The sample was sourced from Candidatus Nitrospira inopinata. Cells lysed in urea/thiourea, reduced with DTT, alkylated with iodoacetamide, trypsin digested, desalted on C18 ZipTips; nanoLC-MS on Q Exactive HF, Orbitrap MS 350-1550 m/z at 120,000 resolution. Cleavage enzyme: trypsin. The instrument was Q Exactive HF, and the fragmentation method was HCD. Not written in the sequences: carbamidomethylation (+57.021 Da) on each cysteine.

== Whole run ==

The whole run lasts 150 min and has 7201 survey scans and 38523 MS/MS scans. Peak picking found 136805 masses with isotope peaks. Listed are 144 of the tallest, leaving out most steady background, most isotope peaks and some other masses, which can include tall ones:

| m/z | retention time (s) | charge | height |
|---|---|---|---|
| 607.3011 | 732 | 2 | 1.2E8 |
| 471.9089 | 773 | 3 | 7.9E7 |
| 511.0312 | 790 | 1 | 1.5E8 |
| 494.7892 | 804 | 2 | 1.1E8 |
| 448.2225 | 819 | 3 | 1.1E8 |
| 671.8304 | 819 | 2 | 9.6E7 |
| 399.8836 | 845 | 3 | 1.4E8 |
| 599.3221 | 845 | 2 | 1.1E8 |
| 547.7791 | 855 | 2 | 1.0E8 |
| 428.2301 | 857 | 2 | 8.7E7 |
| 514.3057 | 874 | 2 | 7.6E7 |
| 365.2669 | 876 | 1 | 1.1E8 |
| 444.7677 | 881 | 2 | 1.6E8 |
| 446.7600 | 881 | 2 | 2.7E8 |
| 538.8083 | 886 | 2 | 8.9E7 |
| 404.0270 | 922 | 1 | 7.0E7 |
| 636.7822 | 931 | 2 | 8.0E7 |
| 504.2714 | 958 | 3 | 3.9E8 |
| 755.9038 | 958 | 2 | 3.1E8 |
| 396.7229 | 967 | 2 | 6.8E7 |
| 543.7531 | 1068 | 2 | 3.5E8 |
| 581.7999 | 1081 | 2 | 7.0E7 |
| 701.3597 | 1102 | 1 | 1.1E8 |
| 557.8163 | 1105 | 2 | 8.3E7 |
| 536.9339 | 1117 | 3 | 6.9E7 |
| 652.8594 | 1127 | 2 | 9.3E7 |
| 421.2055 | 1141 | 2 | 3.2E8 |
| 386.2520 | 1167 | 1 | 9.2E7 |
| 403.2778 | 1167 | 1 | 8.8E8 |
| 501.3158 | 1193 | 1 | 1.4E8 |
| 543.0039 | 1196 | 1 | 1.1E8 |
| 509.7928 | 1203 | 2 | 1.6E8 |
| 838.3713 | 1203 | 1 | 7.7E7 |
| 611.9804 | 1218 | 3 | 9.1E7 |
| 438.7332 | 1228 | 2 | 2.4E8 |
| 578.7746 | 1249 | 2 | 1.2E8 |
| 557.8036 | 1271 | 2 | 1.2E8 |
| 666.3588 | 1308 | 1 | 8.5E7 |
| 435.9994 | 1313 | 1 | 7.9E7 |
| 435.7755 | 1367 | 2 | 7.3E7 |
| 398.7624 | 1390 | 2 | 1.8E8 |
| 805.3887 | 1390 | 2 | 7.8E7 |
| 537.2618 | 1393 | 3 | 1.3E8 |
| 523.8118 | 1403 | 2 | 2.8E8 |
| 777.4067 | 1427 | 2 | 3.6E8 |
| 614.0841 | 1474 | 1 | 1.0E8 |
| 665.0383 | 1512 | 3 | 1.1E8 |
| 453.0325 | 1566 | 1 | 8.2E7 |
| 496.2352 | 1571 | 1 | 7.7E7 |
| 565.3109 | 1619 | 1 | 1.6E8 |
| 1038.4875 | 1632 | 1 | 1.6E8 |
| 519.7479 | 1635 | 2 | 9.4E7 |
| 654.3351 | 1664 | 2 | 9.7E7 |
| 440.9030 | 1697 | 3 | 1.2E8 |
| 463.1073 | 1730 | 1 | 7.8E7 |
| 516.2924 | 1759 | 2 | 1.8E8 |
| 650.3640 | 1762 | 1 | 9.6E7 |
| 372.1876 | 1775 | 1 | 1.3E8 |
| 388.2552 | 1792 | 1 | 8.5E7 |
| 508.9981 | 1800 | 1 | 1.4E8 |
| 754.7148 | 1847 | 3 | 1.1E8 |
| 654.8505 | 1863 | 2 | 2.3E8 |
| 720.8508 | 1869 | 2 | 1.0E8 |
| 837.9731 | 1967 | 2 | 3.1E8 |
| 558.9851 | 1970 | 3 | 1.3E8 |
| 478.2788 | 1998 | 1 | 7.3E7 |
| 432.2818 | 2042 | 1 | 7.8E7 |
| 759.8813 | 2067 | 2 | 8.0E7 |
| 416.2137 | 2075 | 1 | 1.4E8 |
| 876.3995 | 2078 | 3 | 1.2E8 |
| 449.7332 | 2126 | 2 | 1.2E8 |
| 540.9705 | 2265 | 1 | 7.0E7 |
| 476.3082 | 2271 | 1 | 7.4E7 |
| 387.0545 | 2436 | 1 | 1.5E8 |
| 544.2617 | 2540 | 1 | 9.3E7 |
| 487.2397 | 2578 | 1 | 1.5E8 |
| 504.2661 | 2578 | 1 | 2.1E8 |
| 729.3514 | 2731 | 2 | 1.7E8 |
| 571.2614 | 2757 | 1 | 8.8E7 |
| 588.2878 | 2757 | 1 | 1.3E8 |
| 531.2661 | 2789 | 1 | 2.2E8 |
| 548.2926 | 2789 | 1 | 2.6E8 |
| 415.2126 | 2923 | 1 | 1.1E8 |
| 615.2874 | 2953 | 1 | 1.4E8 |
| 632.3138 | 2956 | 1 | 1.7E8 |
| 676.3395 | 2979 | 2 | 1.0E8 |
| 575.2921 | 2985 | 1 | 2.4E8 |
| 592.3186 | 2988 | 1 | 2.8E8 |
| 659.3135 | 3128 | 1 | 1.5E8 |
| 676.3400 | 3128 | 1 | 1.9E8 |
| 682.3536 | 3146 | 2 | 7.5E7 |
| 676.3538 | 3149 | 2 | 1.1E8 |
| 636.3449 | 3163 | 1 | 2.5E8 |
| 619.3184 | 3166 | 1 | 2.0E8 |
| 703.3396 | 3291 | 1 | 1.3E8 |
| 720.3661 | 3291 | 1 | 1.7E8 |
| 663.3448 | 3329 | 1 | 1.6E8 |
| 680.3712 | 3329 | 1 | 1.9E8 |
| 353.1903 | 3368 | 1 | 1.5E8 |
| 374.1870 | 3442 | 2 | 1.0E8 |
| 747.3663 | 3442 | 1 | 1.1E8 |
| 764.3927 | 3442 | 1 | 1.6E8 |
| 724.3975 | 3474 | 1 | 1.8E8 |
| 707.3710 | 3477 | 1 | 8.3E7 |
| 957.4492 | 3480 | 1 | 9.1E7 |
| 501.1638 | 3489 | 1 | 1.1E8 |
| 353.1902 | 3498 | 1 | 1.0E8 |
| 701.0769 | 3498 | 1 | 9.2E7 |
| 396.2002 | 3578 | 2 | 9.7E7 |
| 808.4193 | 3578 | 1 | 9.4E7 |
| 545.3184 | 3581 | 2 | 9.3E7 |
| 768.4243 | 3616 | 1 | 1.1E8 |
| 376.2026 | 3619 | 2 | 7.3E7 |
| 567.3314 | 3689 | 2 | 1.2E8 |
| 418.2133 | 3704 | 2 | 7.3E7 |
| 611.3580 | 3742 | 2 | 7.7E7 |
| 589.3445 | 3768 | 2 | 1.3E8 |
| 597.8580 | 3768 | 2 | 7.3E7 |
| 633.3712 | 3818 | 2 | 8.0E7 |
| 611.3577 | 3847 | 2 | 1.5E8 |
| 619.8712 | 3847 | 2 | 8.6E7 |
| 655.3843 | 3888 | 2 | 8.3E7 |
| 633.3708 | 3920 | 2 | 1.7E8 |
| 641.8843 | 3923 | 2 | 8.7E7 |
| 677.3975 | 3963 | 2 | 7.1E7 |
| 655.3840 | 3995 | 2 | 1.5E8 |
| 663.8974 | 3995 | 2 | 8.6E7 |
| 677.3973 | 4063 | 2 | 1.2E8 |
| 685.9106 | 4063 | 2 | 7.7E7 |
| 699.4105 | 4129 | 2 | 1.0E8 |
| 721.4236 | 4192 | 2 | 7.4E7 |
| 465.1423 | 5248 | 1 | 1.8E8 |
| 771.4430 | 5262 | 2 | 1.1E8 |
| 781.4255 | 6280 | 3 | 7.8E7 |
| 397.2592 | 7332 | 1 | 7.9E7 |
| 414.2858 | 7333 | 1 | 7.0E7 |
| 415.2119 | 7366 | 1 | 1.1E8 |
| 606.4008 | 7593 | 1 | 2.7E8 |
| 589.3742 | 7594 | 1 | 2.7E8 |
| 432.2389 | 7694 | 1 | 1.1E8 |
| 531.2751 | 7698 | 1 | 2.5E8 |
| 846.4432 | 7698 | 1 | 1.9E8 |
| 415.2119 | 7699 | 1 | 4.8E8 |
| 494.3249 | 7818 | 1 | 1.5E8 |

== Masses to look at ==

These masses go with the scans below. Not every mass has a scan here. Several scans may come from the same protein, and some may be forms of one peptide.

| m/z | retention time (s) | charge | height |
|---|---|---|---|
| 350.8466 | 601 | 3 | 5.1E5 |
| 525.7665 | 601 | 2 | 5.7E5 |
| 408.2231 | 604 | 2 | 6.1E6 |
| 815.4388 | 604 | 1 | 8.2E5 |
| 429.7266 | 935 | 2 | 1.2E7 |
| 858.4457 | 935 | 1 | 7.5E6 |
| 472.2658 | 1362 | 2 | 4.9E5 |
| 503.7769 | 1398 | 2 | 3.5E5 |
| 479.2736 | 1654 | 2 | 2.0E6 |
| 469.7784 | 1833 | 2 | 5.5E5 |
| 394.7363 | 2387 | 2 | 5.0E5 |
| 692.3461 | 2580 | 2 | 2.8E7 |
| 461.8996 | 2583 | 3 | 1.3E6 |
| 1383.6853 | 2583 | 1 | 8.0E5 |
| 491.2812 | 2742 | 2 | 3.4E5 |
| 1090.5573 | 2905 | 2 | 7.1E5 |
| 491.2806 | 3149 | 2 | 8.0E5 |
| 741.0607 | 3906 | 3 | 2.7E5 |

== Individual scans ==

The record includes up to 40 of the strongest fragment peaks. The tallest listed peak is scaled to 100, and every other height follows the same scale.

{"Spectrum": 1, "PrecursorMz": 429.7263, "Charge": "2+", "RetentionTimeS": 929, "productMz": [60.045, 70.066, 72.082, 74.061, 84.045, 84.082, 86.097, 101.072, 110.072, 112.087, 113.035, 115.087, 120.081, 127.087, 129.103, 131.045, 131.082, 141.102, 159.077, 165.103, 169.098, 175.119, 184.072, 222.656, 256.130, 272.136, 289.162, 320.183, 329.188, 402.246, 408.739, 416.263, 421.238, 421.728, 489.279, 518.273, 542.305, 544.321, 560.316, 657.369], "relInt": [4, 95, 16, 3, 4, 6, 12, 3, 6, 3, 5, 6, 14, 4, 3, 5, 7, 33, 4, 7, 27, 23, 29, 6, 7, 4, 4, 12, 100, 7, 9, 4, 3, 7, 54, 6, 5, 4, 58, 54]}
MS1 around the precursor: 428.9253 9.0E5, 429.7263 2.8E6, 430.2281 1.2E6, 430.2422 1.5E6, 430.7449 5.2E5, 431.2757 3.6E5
Suggested sequence: (+43.01)-SAPASINR
Est. probability: 90%
Runners-up: nothing close
Fragment annotation: y1 = 175.119 | y2 = 289.162 | y3 = 402.246 | y4 = 489.279 | y5 = 560.316 | y6 = 657.369 | y6²⁺ = 329.188 | b1 = 131.045 | y2-NH3 = 272.136 | y5-H2O = 542.305 | y6-H2O²⁺ = 320.183 | b2-H2O = 184.072 | AS-CO internal = 131.082 | AP-CO internal = 141.102 | AS internal = 159.077 | AP internal = 169.098 | PAS internal = 256.130 | imm S = 60.045 | imm P = 70.066 | imm L/I = 86.097 | imm R-NH3 = 112.087

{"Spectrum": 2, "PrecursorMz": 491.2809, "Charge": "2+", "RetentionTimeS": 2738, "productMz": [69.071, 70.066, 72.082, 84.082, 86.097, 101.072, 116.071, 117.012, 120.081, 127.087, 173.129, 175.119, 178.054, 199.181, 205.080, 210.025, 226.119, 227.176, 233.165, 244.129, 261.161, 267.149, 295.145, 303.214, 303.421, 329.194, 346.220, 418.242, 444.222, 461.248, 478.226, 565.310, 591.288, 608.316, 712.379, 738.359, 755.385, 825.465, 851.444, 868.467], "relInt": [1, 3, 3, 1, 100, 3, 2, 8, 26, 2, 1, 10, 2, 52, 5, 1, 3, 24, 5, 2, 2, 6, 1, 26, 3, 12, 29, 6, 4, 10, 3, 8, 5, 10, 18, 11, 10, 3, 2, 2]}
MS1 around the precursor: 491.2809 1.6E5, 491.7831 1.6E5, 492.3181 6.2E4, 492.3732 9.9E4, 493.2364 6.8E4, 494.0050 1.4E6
Suggested sequence: ILFFDK(+43.01)R
Est. probability: 90%
Runners-up: nothing close
Fragment annotation: y1 = 175.119 | y2 = 346.220 | y3 = 461.248 | y4 = 608.316 | y5 = 755.385 | y6 = 868.467 | b2 = 227.176 | y2-NH3 = 329.194 | y3-NH3 = 444.222 | y4-NH3 = 591.288 | y5-NH3 = 738.359 | y6-NH3 = 851.444 | a2 = 199.181 | LF-CO internal = 233.165 | LF internal = 261.161 | FF-CO internal = 267.149 | FF internal = 295.145 | imm L/I = 86.097 | imm F = 120.081

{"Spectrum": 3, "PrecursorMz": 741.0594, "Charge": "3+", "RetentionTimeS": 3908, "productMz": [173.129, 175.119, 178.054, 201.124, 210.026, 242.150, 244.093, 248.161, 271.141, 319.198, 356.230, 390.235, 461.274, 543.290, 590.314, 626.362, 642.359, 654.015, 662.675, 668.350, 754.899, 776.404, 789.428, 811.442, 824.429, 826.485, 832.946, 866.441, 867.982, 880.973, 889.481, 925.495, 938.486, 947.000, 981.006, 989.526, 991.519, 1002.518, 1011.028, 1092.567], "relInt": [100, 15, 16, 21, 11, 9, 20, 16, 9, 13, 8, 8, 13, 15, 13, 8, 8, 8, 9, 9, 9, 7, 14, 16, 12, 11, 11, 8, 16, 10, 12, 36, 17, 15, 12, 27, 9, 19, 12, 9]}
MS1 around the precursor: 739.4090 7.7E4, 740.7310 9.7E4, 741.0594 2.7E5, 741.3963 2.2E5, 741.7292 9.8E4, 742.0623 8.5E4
Suggested sequence: not identified

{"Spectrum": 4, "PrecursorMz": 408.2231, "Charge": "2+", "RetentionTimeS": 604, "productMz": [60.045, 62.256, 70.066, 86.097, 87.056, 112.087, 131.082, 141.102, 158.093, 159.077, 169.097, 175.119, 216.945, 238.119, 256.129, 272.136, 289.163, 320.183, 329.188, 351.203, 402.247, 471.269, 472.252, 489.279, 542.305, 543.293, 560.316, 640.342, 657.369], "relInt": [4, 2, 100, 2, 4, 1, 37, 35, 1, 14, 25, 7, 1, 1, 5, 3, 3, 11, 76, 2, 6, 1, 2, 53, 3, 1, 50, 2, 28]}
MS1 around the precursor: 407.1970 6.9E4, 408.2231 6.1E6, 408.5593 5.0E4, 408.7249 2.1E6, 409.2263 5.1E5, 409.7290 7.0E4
Compared with scan 1, the neutral mass is about 43.01 Da lighter. The peaks in common include that scan's y1, y2, y3, y4, y5, y6 and y6²⁺.
Suggested sequence: SAPASINR
Est. probability: 99%
Runners-up: nothing close
Fragment annotation: y1 = 175.119 | y2 = 289.163 | y3 = 402.247 | y4 = 489.279 | y5 = 560.316 | y6 = 657.369 | y6²⁺ = 329.188 | b2 = 159.077 | b3 = 256.129 | y1-NH3 = 158.093 | y2-NH3 = 272.136 | y4-H2O = 471.269 | y4-NH3 = 472.252 | y5-H2O = 542.305 | y5-NH3 = 543.293 | y6-NH3 = 640.342 | y6-H2O²⁺ = 320.183 | b3-H2O = 238.119 | a1 = 60.045 | a2 = 131.082 | AP-CO internal = 141.102 | AP internal = 169.097 | imm P = 70.066 | imm L/I = 86.097 | imm N = 87.056 | imm R-NH3 = 112.087

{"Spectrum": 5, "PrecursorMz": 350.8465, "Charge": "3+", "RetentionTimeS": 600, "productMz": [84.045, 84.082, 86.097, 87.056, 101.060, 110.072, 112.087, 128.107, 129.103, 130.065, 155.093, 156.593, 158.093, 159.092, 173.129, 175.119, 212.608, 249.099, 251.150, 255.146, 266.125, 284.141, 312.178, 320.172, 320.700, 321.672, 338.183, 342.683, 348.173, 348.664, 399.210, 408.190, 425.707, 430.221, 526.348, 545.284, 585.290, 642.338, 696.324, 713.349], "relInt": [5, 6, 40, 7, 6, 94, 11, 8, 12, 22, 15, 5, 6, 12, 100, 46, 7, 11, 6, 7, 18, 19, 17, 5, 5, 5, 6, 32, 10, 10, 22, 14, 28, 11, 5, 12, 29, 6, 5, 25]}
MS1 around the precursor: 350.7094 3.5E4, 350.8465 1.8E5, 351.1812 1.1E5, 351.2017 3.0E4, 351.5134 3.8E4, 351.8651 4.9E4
Suggested sequence: SIHQWSHR
Est. probability: 99%
Runners-up: nothing close
Fragment annotation: y1 = 175.119 | y2 = 312.178 | y2²⁺ = 156.593 | y3 = 399.210 | y4 = 585.290 | y5 = 713.349 | y6²⁺ = 425.707 | b3 = 338.183 | y1-NH3 = 158.093 | y4-H2O²⁺ = 284.141 | y5-NH3 = 696.324 | y5-H2O²⁺ = 348.173 | y5-NH3²⁺ = 348.664 | b3-H2O = 320.172 | a2 = 173.129 | IH internal = 251.150 | HQ internal = 266.125 | imm Q-NH3 = 84.045 | imm L/I = 86.097 | imm H = 110.072 | imm R-NH3 = 112.087 | imm W = 159.092

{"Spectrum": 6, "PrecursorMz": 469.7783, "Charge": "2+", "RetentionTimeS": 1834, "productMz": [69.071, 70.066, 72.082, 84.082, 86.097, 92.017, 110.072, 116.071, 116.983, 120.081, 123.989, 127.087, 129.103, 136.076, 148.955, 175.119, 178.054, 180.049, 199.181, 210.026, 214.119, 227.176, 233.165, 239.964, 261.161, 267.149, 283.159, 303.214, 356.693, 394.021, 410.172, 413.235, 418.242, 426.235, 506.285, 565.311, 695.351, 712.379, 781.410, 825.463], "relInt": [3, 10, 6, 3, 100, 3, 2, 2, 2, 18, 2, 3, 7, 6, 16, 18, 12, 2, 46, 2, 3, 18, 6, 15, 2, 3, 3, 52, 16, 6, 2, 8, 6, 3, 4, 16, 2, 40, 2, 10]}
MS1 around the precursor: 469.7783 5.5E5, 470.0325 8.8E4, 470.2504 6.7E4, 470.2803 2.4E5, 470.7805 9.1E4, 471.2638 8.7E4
Compared with scan 2, this peptide measures about 43.01 Da lighter. The peaks in common include scan 2's b2 and y1. Moved by the same mass: that scan's y2 to 303.214, y3 to 418.242, y4 to 565.311, y5 to 712.379, y6 to 825.463.
Suggested sequence: ILFFDKR
Est. probability: 99%
Runners-up: nothing close
Fragment annotation: y1 = 175.119 | y2 = 303.214 | y3 = 418.242 | y4 = 565.311 | y4²⁺ = 283.159 | y5 = 712.379 | y5²⁺ = 356.693 | y6 = 825.463 | y6²⁺ = 413.235 | b2 = 227.176 | y5-NH3 = 695.351 | a2 = 199.181 | LF-CO internal = 233.165 | LF internal = 261.161 | FFD internal = 410.172 | imm K-NH3 = 84.082 | imm L/I = 86.097 | imm F = 120.081

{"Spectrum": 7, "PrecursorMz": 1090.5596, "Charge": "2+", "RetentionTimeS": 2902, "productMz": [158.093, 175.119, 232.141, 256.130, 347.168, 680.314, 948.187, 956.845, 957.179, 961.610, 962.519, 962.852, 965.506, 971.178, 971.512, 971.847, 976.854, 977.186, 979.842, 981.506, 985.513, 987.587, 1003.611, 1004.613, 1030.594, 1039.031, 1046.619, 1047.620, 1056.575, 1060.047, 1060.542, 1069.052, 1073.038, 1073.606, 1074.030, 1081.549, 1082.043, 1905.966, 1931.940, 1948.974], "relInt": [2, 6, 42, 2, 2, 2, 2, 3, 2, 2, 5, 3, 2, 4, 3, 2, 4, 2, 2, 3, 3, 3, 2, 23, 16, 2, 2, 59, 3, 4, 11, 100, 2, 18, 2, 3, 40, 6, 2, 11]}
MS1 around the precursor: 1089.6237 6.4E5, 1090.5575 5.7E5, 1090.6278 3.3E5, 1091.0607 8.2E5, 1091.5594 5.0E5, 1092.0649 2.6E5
Suggested sequence: SAPASINRVFSK(+43.01)AQFWDGR
Est. probability: 35%
Runners-up: nothing close
Fragment annotation: y1 = 175.119 | y2 = 232.141 | y3 = 347.168 | y5 = 680.314 | b3 = 256.130 | b17 = 1948.974 | y1-NH3 = 158.093 | b17-NH3 = 1931.940 | precursor-H2O²⁺ = 1081.549 | precursor-NH3²⁺ = 1082.043

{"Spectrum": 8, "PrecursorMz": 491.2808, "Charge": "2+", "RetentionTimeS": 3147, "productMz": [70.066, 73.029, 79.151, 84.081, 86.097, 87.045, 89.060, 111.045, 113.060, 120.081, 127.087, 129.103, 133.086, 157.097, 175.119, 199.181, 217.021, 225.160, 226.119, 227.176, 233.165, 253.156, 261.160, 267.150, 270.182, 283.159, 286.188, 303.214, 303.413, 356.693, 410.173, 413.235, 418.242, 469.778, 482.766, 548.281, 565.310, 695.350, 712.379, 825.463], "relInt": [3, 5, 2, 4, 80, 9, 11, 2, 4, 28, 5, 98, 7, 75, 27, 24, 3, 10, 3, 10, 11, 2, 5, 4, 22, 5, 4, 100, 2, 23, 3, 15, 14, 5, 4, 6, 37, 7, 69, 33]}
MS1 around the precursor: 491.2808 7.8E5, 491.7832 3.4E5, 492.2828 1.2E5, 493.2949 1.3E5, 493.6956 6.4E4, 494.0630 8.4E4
Relative to scan 6, this peptide measures about 43.00 Da heavier. The peaks in common include scan 6's y2, y3, y4, y4²⁺, y5, y5²⁺, y6 and y6²⁺. Moved by the same mass: that scan's b2 to 270.182.
Suggested sequence: (+43.01)-ILFFDKR
Est. probability: 85%
Runners-up: nothing close
Fragment annotation: y1 = 175.119 | y2 = 303.214 | y3 = 418.242 | y4 = 565.310 | y4²⁺ = 283.159 | y5 = 712.379 | y5²⁺ = 356.693 | y6 = 825.463 | y6²⁺ = 413.235 | b1 = 157.097 | b2 = 270.182 | y2-NH3 = 286.188 | y4-NH3 = 548.281 | y5-NH3 = 695.350 | a1 = 129.103 | precursor-NH3²⁺ = 482.766 | LF-CO internal = 233.165 | LF internal = 261.160 | FFD internal = 410.173 | imm K-NH3 = 84.081 | imm L/I = 86.097 | imm F = 120.081

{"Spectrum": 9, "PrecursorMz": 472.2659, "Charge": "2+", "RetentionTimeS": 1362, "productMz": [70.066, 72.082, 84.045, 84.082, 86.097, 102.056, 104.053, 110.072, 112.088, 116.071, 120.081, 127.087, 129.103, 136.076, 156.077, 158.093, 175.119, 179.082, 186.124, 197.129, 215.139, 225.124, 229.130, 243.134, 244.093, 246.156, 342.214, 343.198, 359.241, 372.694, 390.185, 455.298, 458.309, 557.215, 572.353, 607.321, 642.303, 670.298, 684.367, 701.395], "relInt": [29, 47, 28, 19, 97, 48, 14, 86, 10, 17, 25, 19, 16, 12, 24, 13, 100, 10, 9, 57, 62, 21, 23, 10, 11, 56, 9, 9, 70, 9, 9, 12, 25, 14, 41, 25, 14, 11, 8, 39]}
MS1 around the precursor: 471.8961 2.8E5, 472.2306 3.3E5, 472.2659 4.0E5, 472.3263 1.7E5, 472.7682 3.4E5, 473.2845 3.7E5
Suggested sequence: ELENVIAR
Est. probability: 98%
Runners-up: nothing close
Fragment annotation: y1 = 175.119 | y2 = 246.156 | y3 = 359.241 | y4 = 458.309 | y5 = 572.353 | y6 = 701.395 | b2 = 243.134 | y1-NH3 = 158.093 | y2-NH3 = 229.130 | y3-NH3 = 342.214 | y6-NH3 = 684.367 | b2-H2O = 225.124 | a1 = 102.056 | a2 = 215.139 | EN internal = 244.093 | imm V = 72.082 | imm E-H2O = 84.045 | imm L/I = 86.097 | imm R-NH3 = 112.088

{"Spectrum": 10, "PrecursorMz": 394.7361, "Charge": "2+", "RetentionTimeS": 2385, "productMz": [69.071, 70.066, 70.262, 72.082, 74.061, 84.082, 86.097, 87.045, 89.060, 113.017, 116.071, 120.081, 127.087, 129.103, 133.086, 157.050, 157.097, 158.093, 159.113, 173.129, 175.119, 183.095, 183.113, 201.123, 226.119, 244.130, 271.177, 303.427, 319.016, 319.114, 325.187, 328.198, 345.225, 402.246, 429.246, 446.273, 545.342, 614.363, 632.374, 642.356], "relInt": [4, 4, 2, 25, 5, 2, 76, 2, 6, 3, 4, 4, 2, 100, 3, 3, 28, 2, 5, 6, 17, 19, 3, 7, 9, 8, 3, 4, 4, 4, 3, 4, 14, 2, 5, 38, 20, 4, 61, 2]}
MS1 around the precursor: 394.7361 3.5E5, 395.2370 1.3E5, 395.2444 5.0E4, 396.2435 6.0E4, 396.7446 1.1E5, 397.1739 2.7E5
Suggested sequence: TVSVNIR
Est. probability: 70%
Runners-up: nothing close
Fragment annotation: y1 = 175.119 | y3 = 402.246 | b2 = 201.123 | b6 = 614.363 | y1-NH3 = 158.093 | y2-NH3 = 271.177 | b2-H2O = 183.113 | a1 = 74.061 | a2 = 173.129 | imm V = 72.082 | imm L/I = 86.097

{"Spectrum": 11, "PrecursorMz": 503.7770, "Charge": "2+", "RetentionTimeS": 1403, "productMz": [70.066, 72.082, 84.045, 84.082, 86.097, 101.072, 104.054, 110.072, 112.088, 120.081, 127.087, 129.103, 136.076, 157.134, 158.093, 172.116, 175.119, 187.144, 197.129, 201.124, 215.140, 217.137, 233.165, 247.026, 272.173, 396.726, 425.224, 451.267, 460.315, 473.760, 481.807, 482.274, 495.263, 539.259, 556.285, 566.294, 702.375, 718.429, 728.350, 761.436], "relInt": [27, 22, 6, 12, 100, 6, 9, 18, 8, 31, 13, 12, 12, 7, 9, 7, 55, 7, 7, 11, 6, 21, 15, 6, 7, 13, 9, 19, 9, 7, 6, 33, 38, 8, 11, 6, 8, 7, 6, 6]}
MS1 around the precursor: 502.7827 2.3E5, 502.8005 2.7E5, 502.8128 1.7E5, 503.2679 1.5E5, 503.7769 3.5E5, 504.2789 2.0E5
Suggested sequence: (+43.01)-RQIDYLR
Est. probability: 80%
Runners-up: nothing close
Fragment annotation: y1 = 175.119 | y3 = 451.267 | y4 = 566.294 | b4 = 556.285 | y1-NH3 = 158.093 | b4-NH3 = 539.259 | a1 = 172.116 | precursor-NH3²⁺ = 495.263 | imm Q-NH3 = 84.045 | imm L/I = 86.097 | imm Q = 101.072 | imm R-NH3 = 112.088 | imm Y = 136.076

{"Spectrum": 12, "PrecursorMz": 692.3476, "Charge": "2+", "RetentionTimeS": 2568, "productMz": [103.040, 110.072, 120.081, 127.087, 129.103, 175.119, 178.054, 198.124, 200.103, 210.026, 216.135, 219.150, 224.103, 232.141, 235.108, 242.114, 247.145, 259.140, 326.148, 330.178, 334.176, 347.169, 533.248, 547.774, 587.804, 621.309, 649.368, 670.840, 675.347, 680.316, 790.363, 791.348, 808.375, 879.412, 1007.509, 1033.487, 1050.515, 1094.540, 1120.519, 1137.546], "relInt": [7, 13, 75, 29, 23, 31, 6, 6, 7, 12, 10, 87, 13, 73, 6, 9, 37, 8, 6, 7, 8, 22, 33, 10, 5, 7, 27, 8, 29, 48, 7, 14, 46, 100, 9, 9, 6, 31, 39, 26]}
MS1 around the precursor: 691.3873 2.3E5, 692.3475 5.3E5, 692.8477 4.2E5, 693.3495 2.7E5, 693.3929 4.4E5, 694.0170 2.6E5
Suggested sequence: VFSK(+43.01)AQFWDGR
Est. probability: 85%
Runners-up: nothing close
Fragment annotation: y1 = 175.119 | y2 = 232.141 | y3 = 347.169 | y4 = 533.248 | y5 = 680.316 | y6 = 808.375 | y7 = 879.412 | y8 = 1050.515 | y9 = 1137.546 | b2 = 247.145 | b3 = 334.176 | y6-H2O = 790.363 | y6-NH3 = 791.348 | y8-NH3 = 1033.487 | y9-NH3 = 1120.519 | a2 = 219.150 | AQ internal = 200.103 | FS internal = 235.108 | SK(+43.01) internal = 259.140 | SK(+43.01)A internal = 330.178 | imm F = 120.081

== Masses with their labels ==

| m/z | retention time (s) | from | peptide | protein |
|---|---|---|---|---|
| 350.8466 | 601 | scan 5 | SIHQWSHR | zraR |
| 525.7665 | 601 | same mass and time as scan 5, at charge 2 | SIHQWSHR | zraR |
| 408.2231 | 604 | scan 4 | SAPASINR | ccpA |
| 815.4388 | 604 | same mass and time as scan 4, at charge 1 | SAPASINR | ccpA |
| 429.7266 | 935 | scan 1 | (+43.01)-SAPASINR | ccpA |
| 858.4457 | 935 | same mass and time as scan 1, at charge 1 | (+43.01)-SAPASINR | ccpA |
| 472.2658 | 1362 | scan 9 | ELENVIAR | zraR |
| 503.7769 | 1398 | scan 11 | (+43.01)-RQIDYLR (uncertain) | zraR, if the peptide is right |
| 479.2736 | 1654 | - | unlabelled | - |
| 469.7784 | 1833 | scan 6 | ILFFDKR | ccpA |
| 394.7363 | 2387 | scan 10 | TVSVNIR (uncertain) | zraR, if the peptide is right |
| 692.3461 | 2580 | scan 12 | VFSK(+43.01)AQFWDGR | ccpA |
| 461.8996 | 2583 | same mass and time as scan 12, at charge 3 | VFSK(+43.01)AQFWDGR | ccpA |
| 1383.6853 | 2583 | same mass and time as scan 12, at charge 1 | VFSK(+43.01)AQFWDGR | ccpA |
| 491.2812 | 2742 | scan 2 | ILFFDK(+43.01)R | ccpA |
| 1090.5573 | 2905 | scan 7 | SAPASINRVFSK(+43.01)AQFWDGR (only a guess) | ccpA, if the peptide is right |
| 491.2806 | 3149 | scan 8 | (+43.01)-ILFFDKR | ccpA |
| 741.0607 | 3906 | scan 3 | unlabelled | - |

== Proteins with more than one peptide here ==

- Scans 1, 2, 4, 6, 8 and 12: 3 peptides of Methylamine utilization protein MauG (ccpA, A0A0S4KVN1, Candidatus Nitrospira). These scans cover residues 97-103 and 140-158 of its 381 residues. Scan 7 may belong here too.
- Scans 5 and 9: 2 peptides of DNA-binding transcriptional regulator NtrC (zraR, A0A0S4L2S4, Candidatus Nitrospira). These scans cover residues 183-190 and 362-369 of its 467 residues. Scans 10 and 11 may belong here too.